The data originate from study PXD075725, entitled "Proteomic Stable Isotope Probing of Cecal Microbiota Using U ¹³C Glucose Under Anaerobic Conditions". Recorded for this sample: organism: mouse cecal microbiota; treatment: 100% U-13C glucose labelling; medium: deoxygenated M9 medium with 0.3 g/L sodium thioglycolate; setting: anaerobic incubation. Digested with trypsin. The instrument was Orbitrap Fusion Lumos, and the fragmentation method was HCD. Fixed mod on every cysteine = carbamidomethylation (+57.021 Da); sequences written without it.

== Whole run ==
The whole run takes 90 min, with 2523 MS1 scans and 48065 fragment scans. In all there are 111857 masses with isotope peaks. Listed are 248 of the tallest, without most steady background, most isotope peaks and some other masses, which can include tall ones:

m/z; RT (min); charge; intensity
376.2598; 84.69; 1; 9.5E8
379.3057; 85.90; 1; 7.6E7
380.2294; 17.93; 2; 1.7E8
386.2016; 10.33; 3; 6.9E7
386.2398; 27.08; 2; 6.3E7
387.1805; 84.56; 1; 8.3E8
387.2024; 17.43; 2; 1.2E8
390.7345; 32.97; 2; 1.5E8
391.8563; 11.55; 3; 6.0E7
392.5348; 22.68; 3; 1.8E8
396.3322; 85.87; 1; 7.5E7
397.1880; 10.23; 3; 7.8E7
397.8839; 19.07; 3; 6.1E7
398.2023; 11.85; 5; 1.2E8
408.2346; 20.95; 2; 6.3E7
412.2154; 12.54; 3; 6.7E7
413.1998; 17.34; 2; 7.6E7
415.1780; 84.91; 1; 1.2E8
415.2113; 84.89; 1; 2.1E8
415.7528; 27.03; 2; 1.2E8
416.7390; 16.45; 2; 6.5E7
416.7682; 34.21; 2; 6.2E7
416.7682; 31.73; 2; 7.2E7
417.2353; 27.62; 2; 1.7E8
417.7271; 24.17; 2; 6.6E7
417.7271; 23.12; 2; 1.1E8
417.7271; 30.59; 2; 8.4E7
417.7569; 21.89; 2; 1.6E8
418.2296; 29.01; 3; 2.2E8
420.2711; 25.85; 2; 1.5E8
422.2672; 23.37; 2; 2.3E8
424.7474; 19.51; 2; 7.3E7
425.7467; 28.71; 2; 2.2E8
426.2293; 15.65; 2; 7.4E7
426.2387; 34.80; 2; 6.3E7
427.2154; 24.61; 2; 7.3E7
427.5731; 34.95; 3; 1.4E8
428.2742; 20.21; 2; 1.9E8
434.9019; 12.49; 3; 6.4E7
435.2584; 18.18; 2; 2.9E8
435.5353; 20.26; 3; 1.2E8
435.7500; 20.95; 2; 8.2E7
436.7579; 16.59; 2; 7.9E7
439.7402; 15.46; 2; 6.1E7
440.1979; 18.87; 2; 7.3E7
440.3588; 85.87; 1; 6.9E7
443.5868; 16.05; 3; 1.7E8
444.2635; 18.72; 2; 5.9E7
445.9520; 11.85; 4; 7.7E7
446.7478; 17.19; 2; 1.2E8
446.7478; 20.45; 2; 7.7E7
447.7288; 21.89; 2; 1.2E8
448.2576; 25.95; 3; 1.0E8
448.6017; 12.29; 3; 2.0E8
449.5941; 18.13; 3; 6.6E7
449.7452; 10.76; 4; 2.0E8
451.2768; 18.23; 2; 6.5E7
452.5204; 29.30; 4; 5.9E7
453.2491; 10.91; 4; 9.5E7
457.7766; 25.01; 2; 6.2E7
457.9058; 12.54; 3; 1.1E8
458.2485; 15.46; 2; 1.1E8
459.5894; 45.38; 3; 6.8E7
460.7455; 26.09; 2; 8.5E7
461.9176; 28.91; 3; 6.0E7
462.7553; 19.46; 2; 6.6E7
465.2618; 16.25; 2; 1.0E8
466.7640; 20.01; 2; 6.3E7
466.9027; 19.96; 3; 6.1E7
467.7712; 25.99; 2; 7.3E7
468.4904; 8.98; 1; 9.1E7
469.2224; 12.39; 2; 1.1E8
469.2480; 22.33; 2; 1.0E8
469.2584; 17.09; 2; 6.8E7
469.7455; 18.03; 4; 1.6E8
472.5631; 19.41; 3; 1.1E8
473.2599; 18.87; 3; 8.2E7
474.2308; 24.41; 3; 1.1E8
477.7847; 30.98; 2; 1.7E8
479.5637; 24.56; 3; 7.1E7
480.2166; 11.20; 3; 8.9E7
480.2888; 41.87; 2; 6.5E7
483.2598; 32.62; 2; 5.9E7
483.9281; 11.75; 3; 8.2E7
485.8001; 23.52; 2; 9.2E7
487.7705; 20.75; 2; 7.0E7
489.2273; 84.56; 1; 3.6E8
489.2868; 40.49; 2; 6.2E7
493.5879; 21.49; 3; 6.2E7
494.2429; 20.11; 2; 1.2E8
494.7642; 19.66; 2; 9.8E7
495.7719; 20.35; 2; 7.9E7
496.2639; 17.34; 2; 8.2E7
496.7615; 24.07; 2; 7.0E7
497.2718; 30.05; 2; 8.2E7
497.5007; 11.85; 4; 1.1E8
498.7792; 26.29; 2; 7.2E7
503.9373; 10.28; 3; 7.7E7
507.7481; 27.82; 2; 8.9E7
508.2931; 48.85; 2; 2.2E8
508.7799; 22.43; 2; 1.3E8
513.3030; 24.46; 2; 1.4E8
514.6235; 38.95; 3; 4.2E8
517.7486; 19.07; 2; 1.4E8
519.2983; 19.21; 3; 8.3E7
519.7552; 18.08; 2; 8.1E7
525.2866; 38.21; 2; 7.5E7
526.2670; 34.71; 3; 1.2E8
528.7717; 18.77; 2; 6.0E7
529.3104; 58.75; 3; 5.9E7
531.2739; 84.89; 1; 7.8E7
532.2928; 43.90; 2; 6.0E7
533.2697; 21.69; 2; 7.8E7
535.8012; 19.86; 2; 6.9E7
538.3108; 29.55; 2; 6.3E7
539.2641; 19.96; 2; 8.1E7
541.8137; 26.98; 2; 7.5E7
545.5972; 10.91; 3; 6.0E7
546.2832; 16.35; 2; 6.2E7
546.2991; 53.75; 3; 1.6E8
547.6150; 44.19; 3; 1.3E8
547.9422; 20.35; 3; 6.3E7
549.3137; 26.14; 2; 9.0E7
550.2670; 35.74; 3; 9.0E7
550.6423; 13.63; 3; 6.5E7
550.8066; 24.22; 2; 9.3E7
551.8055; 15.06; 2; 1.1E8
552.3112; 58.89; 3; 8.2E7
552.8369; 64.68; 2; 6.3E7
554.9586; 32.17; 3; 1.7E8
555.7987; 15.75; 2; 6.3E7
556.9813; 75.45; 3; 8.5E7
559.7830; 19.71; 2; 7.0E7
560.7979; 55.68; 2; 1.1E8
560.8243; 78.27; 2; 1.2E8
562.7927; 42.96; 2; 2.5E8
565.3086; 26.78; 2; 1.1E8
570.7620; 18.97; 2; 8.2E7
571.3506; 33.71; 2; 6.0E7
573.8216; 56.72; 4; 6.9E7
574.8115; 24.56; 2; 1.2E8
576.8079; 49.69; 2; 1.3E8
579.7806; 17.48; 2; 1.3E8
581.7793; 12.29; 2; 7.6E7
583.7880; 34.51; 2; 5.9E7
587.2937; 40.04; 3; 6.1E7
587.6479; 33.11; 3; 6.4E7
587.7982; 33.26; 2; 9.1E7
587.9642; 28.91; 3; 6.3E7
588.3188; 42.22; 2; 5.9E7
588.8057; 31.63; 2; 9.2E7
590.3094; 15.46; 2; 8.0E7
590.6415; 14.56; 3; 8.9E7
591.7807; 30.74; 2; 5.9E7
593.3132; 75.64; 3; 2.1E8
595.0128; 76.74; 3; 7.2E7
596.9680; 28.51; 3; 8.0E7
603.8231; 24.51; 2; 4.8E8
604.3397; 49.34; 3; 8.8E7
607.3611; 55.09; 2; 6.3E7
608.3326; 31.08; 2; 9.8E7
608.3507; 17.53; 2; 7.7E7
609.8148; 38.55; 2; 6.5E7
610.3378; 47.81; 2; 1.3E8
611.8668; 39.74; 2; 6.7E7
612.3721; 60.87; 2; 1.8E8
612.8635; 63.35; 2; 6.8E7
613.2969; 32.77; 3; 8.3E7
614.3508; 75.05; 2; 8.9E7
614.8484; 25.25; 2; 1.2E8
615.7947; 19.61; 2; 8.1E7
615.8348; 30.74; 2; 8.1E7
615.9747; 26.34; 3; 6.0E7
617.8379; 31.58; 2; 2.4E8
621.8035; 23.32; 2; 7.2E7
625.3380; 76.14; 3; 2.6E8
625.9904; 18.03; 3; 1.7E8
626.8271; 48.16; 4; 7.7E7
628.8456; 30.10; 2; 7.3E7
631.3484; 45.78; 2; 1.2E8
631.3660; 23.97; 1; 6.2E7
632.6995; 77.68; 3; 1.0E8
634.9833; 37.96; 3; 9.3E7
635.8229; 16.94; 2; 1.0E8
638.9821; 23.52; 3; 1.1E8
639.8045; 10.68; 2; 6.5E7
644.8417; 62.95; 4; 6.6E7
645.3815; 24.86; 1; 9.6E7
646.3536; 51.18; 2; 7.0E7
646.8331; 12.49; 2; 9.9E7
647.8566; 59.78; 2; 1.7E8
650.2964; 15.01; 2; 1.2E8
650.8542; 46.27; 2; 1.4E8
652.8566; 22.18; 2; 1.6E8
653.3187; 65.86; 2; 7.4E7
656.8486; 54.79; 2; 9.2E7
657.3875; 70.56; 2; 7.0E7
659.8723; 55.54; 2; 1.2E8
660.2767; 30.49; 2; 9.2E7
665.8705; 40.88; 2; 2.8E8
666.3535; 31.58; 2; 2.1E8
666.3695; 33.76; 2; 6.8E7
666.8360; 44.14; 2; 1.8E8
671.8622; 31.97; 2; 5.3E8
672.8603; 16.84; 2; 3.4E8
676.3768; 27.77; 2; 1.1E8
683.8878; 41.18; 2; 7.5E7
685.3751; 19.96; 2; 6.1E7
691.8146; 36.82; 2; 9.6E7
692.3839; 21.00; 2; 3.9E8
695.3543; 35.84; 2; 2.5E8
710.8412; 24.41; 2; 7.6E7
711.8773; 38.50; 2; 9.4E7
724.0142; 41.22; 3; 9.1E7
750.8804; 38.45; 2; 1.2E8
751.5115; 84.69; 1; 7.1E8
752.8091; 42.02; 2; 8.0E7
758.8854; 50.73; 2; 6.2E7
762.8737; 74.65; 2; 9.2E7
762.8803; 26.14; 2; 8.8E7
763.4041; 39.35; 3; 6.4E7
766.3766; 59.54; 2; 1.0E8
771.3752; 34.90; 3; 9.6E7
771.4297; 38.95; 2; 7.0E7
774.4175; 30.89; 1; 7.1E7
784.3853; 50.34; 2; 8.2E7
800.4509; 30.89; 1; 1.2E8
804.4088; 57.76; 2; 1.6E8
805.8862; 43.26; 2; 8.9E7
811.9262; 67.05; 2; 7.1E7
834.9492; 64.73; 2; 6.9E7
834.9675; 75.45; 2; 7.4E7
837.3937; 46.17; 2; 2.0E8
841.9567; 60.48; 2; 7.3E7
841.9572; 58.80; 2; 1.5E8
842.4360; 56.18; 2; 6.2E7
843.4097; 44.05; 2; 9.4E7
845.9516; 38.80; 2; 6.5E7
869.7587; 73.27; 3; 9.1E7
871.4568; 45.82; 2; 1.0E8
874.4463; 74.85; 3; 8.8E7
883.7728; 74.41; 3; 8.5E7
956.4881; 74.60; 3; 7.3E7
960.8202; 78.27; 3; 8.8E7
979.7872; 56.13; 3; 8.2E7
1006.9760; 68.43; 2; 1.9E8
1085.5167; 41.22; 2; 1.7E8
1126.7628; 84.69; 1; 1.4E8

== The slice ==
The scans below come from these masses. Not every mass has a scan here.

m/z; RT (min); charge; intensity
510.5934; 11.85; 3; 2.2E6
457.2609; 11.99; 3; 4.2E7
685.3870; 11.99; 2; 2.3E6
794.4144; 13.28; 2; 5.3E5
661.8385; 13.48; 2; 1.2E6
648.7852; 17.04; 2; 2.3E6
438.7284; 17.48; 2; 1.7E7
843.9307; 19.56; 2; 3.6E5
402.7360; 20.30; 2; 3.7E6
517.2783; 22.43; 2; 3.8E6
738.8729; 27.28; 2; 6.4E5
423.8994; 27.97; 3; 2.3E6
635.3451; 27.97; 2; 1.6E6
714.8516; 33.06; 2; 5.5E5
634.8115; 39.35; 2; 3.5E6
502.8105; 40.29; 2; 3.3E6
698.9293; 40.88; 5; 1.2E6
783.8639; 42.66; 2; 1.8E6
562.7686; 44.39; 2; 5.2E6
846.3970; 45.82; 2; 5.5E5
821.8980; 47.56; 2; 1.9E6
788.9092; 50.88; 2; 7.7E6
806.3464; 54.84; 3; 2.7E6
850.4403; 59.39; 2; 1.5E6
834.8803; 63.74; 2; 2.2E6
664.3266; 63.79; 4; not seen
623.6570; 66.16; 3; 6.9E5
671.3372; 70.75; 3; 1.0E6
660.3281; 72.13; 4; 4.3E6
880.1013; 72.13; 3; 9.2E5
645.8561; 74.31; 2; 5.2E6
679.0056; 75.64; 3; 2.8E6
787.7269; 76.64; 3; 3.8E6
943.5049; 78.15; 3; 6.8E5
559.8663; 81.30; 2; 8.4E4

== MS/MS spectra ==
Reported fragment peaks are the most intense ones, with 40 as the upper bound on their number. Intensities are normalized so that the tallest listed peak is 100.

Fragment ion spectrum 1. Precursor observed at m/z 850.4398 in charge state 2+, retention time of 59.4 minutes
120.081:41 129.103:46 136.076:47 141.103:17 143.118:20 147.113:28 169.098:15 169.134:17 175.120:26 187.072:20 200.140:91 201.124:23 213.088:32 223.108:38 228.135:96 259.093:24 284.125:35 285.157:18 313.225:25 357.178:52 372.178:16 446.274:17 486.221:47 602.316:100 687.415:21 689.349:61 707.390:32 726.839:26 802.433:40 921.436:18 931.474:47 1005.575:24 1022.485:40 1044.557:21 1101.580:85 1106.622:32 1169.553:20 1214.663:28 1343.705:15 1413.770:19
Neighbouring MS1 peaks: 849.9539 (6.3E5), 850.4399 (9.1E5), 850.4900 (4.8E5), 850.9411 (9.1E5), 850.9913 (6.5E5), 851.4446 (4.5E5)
Sequence: NLEELGLELSPEQTK [99%]
Peak labels:
y1-H2O: 129.103
y1: 147.113
a2: 200.140
internal LS: 201.124
b2: 228.135
internal EE: 259.093
b3: 357.178
internal LEE: 372.178
b4: 486.221
y5: 602.316
y6: 689.349
y7: 802.433
y8: 931.474
y9: 1044.557
y10: 1101.580
y11: 1214.663
y12: 1343.705

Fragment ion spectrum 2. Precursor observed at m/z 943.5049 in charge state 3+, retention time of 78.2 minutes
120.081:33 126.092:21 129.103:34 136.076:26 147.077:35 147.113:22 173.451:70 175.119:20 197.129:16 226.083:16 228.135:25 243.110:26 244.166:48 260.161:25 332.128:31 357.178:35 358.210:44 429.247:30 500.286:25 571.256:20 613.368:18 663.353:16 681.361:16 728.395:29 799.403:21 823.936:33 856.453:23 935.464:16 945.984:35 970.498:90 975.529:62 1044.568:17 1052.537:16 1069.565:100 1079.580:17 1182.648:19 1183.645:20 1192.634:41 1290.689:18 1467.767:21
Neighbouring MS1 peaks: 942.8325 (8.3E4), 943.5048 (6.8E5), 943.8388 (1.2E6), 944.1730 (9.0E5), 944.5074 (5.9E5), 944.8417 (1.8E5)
Sequence: EMAINLFKPFVINEIVNQDLAANPK [99%]
Peak labels:
imm F: 120.081
y1-H2O: 129.103
y1: 147.113
internal IN: 228.135
internal NQ: 243.110
y2: 244.166
b3: 332.128
internal INE: 357.178
y3: 358.210
y4: 429.247
y5: 500.286
y6: 613.368
y7: 728.395
b14^2+: 823.936
y8: 856.453
y9: 970.498
y10-NH3: 1052.537
y10: 1069.565
y11: 1182.648
y21-H2O^2+: 1183.645
b11: 1290.689

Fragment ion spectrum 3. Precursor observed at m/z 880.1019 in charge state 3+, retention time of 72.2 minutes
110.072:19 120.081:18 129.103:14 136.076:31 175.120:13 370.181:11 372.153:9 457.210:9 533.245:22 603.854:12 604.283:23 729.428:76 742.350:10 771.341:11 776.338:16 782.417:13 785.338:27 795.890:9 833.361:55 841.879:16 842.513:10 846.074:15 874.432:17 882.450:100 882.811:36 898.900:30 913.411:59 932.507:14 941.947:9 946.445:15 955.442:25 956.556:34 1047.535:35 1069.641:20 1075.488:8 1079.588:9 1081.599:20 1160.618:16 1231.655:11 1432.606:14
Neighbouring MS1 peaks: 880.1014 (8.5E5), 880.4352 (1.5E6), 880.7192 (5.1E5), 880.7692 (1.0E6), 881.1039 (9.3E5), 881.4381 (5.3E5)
Sequence: FMEFDREAAFGMHLNIPATTAIR [90%]
Peak labels:
imm H: 110.072
imm F: 120.081
y1: 175.120
y11^2+: 603.854
y7: 729.428
b13-H2O^2+: 776.338
b13^2+: 785.338
b14-NH3^2+: 833.361
b14^2+: 841.879
y8: 842.513
parent-NH3^3+: 874.432
b15^2+: 898.900
b16-H2O^2+: 946.445
b16^2+: 955.442
y9: 956.556
y10: 1069.641
b12: 1432.606

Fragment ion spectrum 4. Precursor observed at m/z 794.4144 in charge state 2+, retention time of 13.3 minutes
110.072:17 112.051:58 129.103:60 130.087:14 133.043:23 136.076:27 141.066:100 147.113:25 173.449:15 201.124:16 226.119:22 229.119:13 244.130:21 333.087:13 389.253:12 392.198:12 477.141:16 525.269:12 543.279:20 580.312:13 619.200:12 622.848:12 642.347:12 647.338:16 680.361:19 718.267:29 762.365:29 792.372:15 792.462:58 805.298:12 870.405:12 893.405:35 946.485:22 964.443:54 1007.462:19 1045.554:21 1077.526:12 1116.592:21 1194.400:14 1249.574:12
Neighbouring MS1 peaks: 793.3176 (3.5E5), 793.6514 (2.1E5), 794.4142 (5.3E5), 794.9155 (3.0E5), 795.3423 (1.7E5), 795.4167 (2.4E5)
Sequence: DIDGLKDELTAIER [55%]; KDAIDVFFNKDFK at M+1 [15%]; other [30%]
More than one peptide fits the precursor and some of the fragments.
Peak labels for the first candidate:
a2: 201.124
b2: 229.119
y11^2+: 622.848
b6: 642.347
y12^2+: 680.361
y8: 946.485

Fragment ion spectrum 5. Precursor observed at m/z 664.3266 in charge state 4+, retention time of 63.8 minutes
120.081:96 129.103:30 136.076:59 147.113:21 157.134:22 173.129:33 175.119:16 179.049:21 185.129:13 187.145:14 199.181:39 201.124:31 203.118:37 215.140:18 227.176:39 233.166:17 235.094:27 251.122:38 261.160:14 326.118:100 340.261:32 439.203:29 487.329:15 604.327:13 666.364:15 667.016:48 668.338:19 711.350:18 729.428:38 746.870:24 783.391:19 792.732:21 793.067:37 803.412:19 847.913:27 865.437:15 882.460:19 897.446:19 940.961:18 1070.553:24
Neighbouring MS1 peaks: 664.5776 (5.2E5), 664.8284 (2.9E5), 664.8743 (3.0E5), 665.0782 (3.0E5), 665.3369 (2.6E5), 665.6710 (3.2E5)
Sequence: FMEFDREAAFGM[Oxidation]HLNIPATTAIR [35%]; FM[Oxidation]EFDREAAFGMHLNIPATTAIR [25%]; other [40%]
The peaks do not settle the modification site.
Peak labels for the first candidate:
imm F: 120.081
y1: 175.119
a2: 251.122
y7: 729.428
y21^3+: 792.732
y21^3+ M+1: 793.067

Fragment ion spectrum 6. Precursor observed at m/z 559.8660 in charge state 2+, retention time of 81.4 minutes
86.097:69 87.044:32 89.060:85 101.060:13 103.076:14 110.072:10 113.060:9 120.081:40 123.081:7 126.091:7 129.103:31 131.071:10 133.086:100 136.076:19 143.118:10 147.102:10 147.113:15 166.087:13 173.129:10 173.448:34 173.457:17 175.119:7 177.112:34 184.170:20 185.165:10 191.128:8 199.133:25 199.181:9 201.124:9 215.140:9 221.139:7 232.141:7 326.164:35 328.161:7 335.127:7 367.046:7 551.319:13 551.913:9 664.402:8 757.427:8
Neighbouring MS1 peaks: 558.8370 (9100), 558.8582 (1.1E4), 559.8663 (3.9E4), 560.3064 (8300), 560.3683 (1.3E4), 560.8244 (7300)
Sequence: unknown

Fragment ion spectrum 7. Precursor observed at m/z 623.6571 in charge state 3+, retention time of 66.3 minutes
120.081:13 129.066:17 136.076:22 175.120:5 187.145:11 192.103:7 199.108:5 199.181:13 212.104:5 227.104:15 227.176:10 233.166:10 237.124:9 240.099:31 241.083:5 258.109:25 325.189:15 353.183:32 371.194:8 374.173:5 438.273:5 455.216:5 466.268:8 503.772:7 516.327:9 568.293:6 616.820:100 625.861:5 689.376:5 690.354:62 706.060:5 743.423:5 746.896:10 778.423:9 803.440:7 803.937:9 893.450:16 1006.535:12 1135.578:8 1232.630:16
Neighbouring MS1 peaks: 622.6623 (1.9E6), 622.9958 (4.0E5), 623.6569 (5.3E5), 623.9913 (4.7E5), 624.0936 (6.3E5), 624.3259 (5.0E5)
Sequence: TLLFDHVSPPVDEIMR [35%]; other [65%]
Peak labels:
imm F: 120.081
y1: 175.120
a2: 187.145

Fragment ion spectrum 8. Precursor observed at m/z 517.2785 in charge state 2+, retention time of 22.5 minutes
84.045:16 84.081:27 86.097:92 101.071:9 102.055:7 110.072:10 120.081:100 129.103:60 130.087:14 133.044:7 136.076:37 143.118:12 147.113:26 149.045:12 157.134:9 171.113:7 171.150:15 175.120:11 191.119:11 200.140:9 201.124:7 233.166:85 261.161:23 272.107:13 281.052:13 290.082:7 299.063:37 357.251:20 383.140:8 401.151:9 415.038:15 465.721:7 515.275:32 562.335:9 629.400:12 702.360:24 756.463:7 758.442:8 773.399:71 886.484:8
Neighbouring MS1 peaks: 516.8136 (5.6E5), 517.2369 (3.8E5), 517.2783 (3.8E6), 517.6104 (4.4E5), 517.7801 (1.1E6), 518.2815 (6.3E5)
Sequence: unknown

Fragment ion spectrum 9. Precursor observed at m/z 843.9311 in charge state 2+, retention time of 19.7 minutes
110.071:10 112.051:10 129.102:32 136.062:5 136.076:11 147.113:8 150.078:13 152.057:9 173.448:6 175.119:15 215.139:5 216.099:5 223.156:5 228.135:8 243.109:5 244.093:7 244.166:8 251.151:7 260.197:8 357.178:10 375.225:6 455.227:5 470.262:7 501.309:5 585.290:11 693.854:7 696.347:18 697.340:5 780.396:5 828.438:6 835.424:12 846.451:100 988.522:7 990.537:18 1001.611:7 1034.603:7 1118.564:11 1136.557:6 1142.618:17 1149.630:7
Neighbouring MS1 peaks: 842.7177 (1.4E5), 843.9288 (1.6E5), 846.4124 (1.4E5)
Sequence: KPNDNQPISYGLNAR [90%]
Peak labels:
imm Y: 136.076
y1: 175.119
b4: 455.227
b6: 697.340
y7: 780.396
parent-NH3^2+: 835.424
y9: 990.537

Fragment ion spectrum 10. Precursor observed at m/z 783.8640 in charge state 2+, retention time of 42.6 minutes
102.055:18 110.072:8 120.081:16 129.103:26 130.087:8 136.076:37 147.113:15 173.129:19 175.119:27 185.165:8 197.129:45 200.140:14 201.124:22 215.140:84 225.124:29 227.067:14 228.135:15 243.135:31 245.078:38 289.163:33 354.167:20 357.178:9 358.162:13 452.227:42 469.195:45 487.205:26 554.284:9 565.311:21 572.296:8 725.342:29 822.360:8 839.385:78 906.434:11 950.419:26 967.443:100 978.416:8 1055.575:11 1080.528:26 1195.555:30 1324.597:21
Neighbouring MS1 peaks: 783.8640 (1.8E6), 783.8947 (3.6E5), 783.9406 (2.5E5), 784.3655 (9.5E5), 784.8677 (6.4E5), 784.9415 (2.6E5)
Sequence: ELEDIQNCLYNR [99%]
Peak labels:
a1: 102.055
imm Y: 136.076
y1: 175.119
a2: 215.140
b2-H2O: 225.124
internal ED-H2O: 227.067
b2: 243.135
internal ED: 245.078
y2: 289.163
b3-H2O: 354.167
internal DIQ: 357.178
internal LED: 358.162
y3: 452.227
b4-H2O: 469.195
b4: 487.205
y4: 565.311
y5: 725.342
y6-NH3: 822.360
y6: 839.385
y7-NH3: 950.419
y7: 967.443
y8: 1080.528
y9: 1195.555
y10: 1324.597

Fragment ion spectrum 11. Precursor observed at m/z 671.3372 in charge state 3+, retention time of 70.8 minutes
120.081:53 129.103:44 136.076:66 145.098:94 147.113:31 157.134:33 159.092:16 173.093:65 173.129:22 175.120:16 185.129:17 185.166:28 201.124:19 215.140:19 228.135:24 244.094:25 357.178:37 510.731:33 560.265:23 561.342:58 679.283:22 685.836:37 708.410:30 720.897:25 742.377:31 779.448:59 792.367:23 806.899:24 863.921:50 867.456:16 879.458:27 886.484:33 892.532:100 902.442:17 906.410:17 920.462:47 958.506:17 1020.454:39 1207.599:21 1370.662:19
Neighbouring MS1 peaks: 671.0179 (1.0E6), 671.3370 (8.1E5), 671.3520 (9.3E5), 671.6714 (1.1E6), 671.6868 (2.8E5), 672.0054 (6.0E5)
Sequence: TALNEIYNDVDNFDKIK [99%]
Peak labels:
imm F: 120.081
y1-H2O: 129.103
imm Y: 136.076
a2: 145.098
y1: 147.113
internal AL-CO: 157.134
b2: 173.093
internal AL: 185.129
internal LN: 228.135
internal NE: 244.094
internal LNE: 357.178
y11^2+: 685.836
y12^2+: 742.377
y13^2+: 806.899
y14^2+: 863.921
y7: 879.458
y15^2+: 920.462
y10: 1207.599
y11: 1370.662

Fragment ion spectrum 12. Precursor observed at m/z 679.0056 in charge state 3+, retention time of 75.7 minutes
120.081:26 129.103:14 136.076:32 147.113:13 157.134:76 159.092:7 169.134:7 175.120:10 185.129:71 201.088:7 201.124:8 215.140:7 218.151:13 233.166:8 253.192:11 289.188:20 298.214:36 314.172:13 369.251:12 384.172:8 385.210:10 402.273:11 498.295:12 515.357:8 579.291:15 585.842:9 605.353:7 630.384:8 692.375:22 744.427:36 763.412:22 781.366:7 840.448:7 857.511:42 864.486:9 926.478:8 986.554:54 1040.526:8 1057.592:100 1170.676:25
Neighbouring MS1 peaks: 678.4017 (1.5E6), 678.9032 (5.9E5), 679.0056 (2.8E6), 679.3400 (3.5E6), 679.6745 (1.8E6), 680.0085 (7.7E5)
Sequence: QTHLWDITNYALEQFR [90%]
Peak labels:
imm F: 120.081
imm Y: 136.076
imm W: 159.092
y1: 175.120
y4: 579.291
y5: 692.375
y6: 763.412
b6: 781.366
y7: 926.478
y8: 1040.526

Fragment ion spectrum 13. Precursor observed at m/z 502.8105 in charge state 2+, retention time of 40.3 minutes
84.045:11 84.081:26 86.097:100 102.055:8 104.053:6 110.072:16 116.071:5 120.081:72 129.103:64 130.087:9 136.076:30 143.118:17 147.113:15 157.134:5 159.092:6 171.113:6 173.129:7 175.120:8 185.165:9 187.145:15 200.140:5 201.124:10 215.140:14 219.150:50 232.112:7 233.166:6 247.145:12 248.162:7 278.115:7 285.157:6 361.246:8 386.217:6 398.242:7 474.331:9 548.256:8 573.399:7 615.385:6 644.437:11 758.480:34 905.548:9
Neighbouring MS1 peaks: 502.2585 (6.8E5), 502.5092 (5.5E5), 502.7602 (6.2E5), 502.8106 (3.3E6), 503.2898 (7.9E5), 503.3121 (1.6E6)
Sequence: VFNAVILTK [99%]
Peak labels:
imm K-NH3: 84.081
imm L/I: 86.097
imm F: 120.081
y1-H2O: 129.103
y1-NH3: 130.087
internal AV-CO: 143.118
y1: 147.113
internal AV: 171.113
internal LT-CO: 187.145
internal LT: 215.140
a2: 219.150
b2: 247.145
y2: 248.162
internal NAV: 285.157
y3: 361.246
internal NAVI: 398.242
y4: 474.331
y5: 573.399
y6: 644.437
y7: 758.480
y8: 905.548

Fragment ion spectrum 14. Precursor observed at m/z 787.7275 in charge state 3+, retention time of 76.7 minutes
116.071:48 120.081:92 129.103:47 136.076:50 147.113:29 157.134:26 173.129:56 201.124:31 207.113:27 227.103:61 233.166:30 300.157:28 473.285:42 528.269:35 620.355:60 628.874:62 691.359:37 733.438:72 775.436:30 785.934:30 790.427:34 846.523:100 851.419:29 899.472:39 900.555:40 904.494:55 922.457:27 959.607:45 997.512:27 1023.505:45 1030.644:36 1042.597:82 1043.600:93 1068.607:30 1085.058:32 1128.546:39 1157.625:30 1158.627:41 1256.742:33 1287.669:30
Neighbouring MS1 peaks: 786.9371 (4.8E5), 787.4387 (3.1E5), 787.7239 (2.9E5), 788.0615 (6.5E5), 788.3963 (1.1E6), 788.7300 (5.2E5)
Sequence: KLTYTQFDMPLTAIEDFAEK [90%]
Peak labels:
imm F: 120.081
y1-H2O: 129.103
imm Y: 136.076
y1: 147.113
y7: 851.419
y8: 922.457
b8: 997.512
y9: 1023.505
b9: 1128.546

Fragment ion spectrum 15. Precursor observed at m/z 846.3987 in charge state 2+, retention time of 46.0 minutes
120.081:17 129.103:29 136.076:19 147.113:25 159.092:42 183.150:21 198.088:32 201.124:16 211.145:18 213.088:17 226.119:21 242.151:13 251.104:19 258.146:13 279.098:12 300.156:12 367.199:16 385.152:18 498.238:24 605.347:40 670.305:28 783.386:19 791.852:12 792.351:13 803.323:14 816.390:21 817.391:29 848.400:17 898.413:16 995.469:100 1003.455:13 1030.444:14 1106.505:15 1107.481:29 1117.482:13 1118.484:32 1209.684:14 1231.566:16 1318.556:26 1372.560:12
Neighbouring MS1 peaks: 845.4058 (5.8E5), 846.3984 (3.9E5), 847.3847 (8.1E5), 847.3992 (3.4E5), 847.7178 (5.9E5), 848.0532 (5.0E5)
Sequence: ATLGEISDACEDVVGR [60%]; other [40%]
Peak labels:
y10: 1107.481

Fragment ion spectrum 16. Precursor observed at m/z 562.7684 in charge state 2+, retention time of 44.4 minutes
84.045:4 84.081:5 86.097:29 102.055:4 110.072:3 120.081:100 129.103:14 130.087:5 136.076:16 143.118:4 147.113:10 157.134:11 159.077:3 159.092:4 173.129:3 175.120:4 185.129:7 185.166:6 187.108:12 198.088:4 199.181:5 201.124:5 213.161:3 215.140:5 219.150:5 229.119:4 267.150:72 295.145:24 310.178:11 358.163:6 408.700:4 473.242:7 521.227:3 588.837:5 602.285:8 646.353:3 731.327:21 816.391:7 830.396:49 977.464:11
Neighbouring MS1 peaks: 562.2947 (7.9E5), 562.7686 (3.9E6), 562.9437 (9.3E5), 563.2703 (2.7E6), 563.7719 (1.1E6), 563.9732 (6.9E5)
Sequence: FFVEEYYK [99%]
Peak labels:
imm E-H2O: 84.045
imm K-NH3: 84.081
imm E: 102.055
imm F: 120.081
y1-H2O: 129.103
y1-NH3: 130.087
imm Y: 136.076
y1: 147.113
internal VE-CO: 201.124
internal VE: 229.119
a2: 267.150
b2: 295.145
y2: 310.178
internal VEE: 358.163
y3: 473.242
internal VEEY: 521.227
y4: 602.285
y5: 731.327
y6: 830.396
y7: 977.464

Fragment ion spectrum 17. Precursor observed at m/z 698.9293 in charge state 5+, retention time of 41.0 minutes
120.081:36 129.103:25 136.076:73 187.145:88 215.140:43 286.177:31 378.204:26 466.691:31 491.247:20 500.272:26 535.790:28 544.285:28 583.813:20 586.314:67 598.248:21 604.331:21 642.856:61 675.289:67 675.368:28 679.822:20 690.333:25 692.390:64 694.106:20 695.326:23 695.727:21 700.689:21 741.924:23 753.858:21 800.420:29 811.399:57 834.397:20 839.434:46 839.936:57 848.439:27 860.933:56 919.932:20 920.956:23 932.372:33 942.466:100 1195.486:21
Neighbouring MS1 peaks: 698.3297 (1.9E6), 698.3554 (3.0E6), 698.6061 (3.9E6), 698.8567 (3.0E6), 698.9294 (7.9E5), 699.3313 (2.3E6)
Sequence: ASSGQKHEAYGELFFTEETKYNPHSPYSASK [60%]; other [40%]
Peak labels:
imm F: 120.081
y1-H2O: 129.103
imm Y: 136.076
b13^2+: 679.822
parent-H2O^5+: 695.326
y21^3+: 811.399
y16^2+: 919.932

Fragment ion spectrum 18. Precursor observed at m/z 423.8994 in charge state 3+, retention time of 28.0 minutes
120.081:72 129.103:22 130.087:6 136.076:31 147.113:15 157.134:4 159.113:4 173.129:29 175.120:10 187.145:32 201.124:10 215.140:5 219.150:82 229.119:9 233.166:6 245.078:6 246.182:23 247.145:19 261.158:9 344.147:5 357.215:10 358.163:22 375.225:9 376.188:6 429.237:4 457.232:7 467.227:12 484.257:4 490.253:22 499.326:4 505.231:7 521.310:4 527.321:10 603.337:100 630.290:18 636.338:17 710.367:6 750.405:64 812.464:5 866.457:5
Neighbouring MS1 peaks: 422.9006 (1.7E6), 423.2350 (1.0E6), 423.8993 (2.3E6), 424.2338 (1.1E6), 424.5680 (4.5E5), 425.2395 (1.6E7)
Sequence: KLDAVIYYER [85%]; other [15%]
Peak labels:
imm Y: 136.076
y1: 175.120
b3: 357.215
y3: 467.227
a5: 499.326
b5: 527.321
y4: 630.290

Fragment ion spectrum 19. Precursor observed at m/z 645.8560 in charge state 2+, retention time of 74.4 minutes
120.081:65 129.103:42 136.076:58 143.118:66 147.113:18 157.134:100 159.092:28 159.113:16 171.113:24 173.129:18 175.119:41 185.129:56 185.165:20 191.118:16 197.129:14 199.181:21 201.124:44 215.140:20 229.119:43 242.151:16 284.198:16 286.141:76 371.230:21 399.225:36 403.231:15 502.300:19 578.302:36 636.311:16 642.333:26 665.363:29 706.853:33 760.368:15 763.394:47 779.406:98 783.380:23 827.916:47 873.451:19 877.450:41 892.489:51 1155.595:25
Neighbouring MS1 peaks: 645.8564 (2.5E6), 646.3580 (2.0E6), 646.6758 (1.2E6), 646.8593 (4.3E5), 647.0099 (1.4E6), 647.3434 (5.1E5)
Sequence: GLDLINYVIDR [99%]
Peak labels:
imm Y: 136.076
a2: 143.118
b2: 171.113
y1: 175.119
b3: 286.141
a4: 371.230
b4: 399.225
y3: 403.231
y4: 502.300
y5: 665.363
y6: 779.406
y7: 892.489

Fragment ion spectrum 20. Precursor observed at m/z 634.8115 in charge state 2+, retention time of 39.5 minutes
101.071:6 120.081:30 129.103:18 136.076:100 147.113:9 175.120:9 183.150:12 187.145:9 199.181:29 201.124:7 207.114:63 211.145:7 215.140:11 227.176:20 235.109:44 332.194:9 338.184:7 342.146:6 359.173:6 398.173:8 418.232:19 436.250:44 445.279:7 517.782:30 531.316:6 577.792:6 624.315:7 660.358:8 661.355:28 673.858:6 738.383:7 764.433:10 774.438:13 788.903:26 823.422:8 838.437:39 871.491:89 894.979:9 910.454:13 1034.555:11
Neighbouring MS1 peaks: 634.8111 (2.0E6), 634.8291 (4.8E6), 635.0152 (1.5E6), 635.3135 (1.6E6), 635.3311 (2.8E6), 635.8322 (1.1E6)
Sequence: NPFSYELPSSK [99%]
Peak labels:
imm F: 120.081
y1-H2O: 129.103
imm Y: 136.076
y1: 147.113
b3-NH3: 342.146
b3: 359.173
internal FSY: 398.173
y4: 418.232
y5: 531.316
y10^2+: 577.792
y6: 660.358
y7: 823.422
y8: 910.454

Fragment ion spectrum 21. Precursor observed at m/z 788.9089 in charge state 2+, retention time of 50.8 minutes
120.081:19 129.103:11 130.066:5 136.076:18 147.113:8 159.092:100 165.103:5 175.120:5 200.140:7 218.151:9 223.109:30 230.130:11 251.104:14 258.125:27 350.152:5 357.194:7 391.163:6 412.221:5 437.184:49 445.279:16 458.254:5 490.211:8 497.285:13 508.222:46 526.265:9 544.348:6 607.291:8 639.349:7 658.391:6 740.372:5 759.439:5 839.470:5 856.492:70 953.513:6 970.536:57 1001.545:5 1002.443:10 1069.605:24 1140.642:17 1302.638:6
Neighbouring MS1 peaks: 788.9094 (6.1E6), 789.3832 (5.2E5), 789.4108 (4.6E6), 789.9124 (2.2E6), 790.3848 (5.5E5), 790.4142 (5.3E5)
Sequence: SYWAVNPTNVNLAK [99%]
Peak labels:
y1-H2O: 129.103
imm Y: 136.076
y1: 147.113
imm W: 159.092
y2-H2O: 200.140
y2: 218.151
a2: 223.109
internal WA-CO: 230.130
b2: 251.104
internal WA: 258.125
internal YW: 350.152
internal WAV: 357.194
internal VNPT: 412.221
b3: 437.184
y4: 445.279
b4-H2O: 490.211
b4: 508.222
internal PTNVN: 526.265
y5: 544.348
b5: 607.291
internal PTNVNL: 639.349
y6: 658.391
y7: 759.439
y8-NH3: 839.470
y8: 856.492
y9-NH3: 953.513
y9: 970.536
y10: 1069.605
y11: 1140.642

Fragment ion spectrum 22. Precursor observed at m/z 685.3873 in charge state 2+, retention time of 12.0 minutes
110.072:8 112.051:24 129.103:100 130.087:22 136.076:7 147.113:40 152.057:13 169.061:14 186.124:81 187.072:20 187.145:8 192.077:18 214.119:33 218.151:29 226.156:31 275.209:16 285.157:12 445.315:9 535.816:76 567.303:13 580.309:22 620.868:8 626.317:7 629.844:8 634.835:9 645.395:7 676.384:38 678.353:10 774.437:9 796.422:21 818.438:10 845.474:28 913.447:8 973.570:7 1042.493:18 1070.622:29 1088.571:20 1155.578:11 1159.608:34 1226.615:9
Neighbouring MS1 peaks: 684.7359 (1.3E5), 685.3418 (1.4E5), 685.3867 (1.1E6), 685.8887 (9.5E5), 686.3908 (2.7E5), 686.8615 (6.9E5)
Sequence: EGLPKAEAEGLKK [99%]
Peak labels:
y1-H2O: 129.103
y1-NH3: 130.087
y1: 147.113
b2-H2O: 169.061
b2: 187.072
y2: 275.209
y4: 445.315
y10^2+: 535.816
y12^2+: 620.868
internal PKAEAE: 626.317
y6: 645.395
parent-H2O^2+: 676.384
y7: 774.437
b8: 796.422
y8: 845.474
y9: 973.570
y10: 1070.622

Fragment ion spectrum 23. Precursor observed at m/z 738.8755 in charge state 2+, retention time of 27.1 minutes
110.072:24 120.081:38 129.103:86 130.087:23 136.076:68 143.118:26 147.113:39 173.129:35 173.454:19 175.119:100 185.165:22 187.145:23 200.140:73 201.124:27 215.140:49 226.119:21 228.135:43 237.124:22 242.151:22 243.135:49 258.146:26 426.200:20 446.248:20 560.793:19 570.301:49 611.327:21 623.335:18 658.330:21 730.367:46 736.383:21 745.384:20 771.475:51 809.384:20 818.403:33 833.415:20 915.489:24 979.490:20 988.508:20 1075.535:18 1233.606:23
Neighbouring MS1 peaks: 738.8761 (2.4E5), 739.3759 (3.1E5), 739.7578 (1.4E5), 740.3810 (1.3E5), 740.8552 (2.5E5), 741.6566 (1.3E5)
Sequence: NIESVYIPDRDR [75%]; other [25%]
Peak labels:
imm Y: 136.076
y1: 175.119
a2: 200.140
b2: 228.135
b4-H2O: 426.200
y3: 446.248
y9^2+: 560.793
y5: 658.330
parent-NH3^2+: 730.367

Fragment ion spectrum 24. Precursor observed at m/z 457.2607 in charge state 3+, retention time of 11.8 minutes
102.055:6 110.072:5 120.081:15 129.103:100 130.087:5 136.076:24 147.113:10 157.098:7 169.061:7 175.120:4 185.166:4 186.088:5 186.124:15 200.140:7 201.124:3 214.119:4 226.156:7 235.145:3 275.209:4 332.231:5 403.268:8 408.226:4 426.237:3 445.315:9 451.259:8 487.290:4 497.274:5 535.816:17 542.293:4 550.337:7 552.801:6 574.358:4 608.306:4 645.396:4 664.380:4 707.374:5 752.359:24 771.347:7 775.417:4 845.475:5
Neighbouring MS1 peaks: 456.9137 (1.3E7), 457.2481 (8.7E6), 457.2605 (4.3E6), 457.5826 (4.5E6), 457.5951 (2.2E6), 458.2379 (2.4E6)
The same neutral mass as scan 22, at another charge and at about the same time. The peaks in common include scan 22's y1, y2, y4, y6, y8 and y10^2+.
Sequence: EGLPKAEAEGLKK [99%]
Peak labels:
a1: 102.055
y1-H2O: 129.103
y1-NH3: 130.087
y1: 147.113
b2-H2O: 169.061
y2: 275.209
internal PKAE: 426.237
y4: 445.315
parent-H2O^3+: 451.259
y9^2+: 487.290
internal PKAEA: 497.274
y10^2+: 535.816
y5: 574.358
y6: 645.396
b7-H2O: 707.374
y8: 845.475
Probably co-isolated: AKIDNYNFAGKK (3+, m/z 456.91): b2 200.140, y3 332.231, y4 403.268, b5 542.293, y5 550.337, y6 664.380

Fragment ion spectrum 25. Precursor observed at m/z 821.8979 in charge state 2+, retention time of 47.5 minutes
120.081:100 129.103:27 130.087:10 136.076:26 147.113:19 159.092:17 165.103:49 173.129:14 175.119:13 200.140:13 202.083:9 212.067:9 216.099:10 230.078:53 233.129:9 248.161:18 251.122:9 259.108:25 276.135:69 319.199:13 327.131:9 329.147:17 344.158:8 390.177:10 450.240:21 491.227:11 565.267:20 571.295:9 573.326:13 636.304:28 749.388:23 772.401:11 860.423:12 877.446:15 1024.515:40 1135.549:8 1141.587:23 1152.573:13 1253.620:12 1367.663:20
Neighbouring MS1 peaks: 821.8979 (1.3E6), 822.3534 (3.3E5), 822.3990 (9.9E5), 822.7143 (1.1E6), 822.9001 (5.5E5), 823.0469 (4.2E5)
Sequence: FQNTQFQLADMATK [99%]
Peak labels:
imm F: 120.081
y1-H2O: 129.103
y1-NH3: 130.087
y1: 147.113
internal NT: 216.099
y2: 248.161
b2-NH3: 259.108
b2: 276.135
y3: 319.199
internal QNT: 344.158
b3: 390.177
y4: 450.240
b4: 491.227
y5: 565.267
y6: 636.304
y7: 749.388
y8-NH3: 860.423
y8: 877.446
y9: 1024.515
y10-NH3: 1135.549
y10: 1152.573
y11: 1253.620
y12: 1367.663

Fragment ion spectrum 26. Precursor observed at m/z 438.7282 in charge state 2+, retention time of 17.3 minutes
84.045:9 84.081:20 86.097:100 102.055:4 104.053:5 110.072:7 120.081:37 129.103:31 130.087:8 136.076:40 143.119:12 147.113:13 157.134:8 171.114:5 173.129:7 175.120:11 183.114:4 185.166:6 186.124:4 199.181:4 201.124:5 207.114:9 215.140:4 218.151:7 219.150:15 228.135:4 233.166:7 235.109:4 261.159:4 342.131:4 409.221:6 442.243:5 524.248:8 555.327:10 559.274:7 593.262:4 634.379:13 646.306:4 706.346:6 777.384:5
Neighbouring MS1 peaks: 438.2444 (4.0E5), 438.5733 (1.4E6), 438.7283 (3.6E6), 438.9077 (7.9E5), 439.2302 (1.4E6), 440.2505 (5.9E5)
Sequence: VAIDEAMK [98%]
Peak labels:
imm E-H2O: 84.045
imm K-NH3: 84.081
imm L/I: 86.097
imm E: 102.055
imm M: 104.053
y1-H2O: 129.103
y1-NH3: 130.087
a2: 143.119
y1: 147.113
b2: 171.114
y5: 593.262
y6: 706.346
y7: 777.384

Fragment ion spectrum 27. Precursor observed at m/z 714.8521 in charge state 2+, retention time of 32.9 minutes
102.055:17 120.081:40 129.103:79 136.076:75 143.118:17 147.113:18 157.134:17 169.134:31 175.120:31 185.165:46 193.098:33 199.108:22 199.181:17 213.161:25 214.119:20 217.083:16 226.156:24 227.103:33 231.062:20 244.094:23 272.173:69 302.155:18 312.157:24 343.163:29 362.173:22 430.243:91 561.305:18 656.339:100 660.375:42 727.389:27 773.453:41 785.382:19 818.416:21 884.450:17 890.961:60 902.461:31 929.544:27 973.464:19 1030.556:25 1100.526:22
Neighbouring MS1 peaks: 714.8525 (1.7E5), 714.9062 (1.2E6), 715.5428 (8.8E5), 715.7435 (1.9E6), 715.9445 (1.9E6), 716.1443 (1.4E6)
Sequence: VNEISVDVDADPR [60%]; other [40%]
Peak labels:
imm E: 102.055
y1: 175.120
b2: 214.119
y2: 272.173
b3: 343.163
y9: 973.464

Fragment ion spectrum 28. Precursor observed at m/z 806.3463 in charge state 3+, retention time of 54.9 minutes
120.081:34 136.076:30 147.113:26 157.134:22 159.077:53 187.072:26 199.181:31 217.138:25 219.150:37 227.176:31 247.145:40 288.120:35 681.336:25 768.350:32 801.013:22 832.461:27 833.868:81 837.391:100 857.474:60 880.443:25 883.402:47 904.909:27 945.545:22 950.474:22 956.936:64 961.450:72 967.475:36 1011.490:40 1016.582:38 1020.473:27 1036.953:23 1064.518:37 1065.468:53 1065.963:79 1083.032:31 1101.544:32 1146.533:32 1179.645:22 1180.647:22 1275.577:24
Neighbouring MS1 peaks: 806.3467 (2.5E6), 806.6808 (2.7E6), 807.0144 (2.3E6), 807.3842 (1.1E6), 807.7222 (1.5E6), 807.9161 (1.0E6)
Sequence: TGEGCFVYQSMHNACLNLCR [90%]
Peak labels:
imm F: 120.081
imm Y: 136.076
b2: 159.077
b3: 288.120
y13^2+: 833.868
y14^2+: 883.402
y15^2+: 956.936
y8: 1020.473
y16^2+: 1036.953
y17^2+: 1065.468
y17^2+ M+1: 1065.963

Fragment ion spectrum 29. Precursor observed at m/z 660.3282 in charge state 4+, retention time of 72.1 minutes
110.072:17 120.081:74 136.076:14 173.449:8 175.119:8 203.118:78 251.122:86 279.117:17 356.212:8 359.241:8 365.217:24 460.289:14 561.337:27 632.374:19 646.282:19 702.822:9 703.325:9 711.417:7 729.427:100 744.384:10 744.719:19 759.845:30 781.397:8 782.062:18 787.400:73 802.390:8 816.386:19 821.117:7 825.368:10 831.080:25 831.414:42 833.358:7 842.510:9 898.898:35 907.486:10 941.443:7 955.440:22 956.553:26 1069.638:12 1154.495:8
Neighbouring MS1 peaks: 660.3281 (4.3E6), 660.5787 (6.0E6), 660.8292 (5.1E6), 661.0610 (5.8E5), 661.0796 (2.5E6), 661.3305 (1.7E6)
Same neutral mass as scan 3, at another charge and at about the same time. The peaks in common include that scan's b15^2+, b16^2+, y1, y7, y8, y9 and y10.
Sequence: FMEFDREAAFGMHLNIPATTAIR [99%]
Peak labels:
imm H: 110.072
imm F: 120.081
y1: 175.119
a2: 251.122
b2: 279.117
y7-H2O^2+: 356.212
y3: 359.241
y7^2+: 365.217
y4: 460.289
y5: 561.337
y6: 632.374
y7-H2O: 711.417
y7: 729.427
y20^3+: 744.384
y20^3+ M+1: 744.719
y21^3+: 787.400
y22^3+: 831.080
y22^3+ M+1: 831.414
b14-NH3^2+: 833.358
y8: 842.510
b15^2+: 898.898
b16^2+: 955.440
y9: 956.553
y10: 1069.638

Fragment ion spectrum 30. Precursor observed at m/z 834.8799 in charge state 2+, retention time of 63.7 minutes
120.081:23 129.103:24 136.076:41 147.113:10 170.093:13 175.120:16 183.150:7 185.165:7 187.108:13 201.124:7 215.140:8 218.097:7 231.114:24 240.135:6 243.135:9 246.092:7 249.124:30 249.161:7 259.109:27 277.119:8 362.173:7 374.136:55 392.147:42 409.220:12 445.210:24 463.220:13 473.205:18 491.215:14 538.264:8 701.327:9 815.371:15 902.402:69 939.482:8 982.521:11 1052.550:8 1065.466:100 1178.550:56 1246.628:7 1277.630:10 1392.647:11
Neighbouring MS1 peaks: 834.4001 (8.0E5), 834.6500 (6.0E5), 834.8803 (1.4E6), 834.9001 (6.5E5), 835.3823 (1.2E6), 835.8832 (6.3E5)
Sequence: EFDVLYSNYEFSR [99%]
Peak labels:
imm F: 120.081
imm Y: 136.076
y1: 175.120
a2: 249.124
b2-H2O: 259.109
b2: 277.119
internal FDV: 362.173
b3-H2O: 374.136
b3: 392.147
y3: 409.220
a4: 463.220
b4-H2O: 473.205
b4: 491.215
y4: 538.264
y5: 701.327
y6: 815.371
y7: 902.402
y8: 1065.466
y9: 1178.550
y10: 1277.630
y11: 1392.647

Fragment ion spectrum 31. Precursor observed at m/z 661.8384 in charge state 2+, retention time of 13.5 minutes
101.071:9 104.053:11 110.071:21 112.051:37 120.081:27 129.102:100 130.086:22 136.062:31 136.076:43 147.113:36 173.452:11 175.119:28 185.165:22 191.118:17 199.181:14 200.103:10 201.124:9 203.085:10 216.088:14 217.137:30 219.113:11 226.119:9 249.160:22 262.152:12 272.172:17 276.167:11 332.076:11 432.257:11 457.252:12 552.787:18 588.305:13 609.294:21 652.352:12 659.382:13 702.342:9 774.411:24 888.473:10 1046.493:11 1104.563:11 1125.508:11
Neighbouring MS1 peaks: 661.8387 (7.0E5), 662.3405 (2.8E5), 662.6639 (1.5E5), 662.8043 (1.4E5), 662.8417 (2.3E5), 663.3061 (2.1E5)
Sequence: FASDKDNLAVSR [99%]
Peak labels:
imm F: 120.081
y1: 175.119
a2: 191.118
b2: 219.113
y2: 262.152
y4: 432.257
y10^2+: 552.787
y11^2+: 588.305
y6: 659.382
y7: 774.411
y10: 1104.563

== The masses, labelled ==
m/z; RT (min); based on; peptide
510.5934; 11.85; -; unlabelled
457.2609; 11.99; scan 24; EGLPKAEAEGLKK
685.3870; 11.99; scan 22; EGLPKAEAEGLKK
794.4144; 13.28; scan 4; DIDGLKDELTAIER (uncertain)
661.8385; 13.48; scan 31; FASDKDNLAVSR
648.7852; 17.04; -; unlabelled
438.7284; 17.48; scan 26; VAIDEAMK
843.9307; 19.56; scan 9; KPNDNQPISYGLNAR
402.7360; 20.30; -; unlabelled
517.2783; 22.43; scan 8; unlabelled
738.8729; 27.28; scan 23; NIESVYIPDRDR (uncertain)
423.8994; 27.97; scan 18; KLDAVIYYER
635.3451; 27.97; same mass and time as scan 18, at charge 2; KLDAVIYYER
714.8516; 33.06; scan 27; VNEISVDVDADPR (uncertain)
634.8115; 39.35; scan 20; NPFSYELPSSK
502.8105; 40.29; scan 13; VFNAVILTK
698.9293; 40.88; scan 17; ASSGQKHEAYGELFFTEETKYNPHSPYSASK (uncertain)
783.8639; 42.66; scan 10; ELEDIQNCLYNR
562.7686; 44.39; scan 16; FFVEEYYK
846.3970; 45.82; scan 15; ATLGEISDACEDVVGR (uncertain)
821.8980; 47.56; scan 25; FQNTQFQLADMATK
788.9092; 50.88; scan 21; SYWAVNPTNVNLAK
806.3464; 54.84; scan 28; TGEGCFVYQSMHNACLNLCR
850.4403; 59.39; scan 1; NLEELGLELSPEQTK
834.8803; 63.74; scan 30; EFDVLYSNYEFSR
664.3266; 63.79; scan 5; FMEFDREAAFGM[Oxidation]HLNIPATTAIR (only a guess)
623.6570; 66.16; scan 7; TLLFDHVSPPVDEIMR (only a guess)
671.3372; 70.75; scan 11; TALNEIYNDVDNFDKIK
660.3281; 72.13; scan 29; FMEFDREAAFGMHLNIPATTAIR
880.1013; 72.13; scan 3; FMEFDREAAFGMHLNIPATTAIR
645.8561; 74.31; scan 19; GLDLINYVIDR
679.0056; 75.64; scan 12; QTHLWDITNYALEQFR
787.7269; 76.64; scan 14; KLTYTQFDMPLTAIEDFAEK
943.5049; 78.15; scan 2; EMAINLFKPFVINEIVNQDLAANPK
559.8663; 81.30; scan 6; unlabelled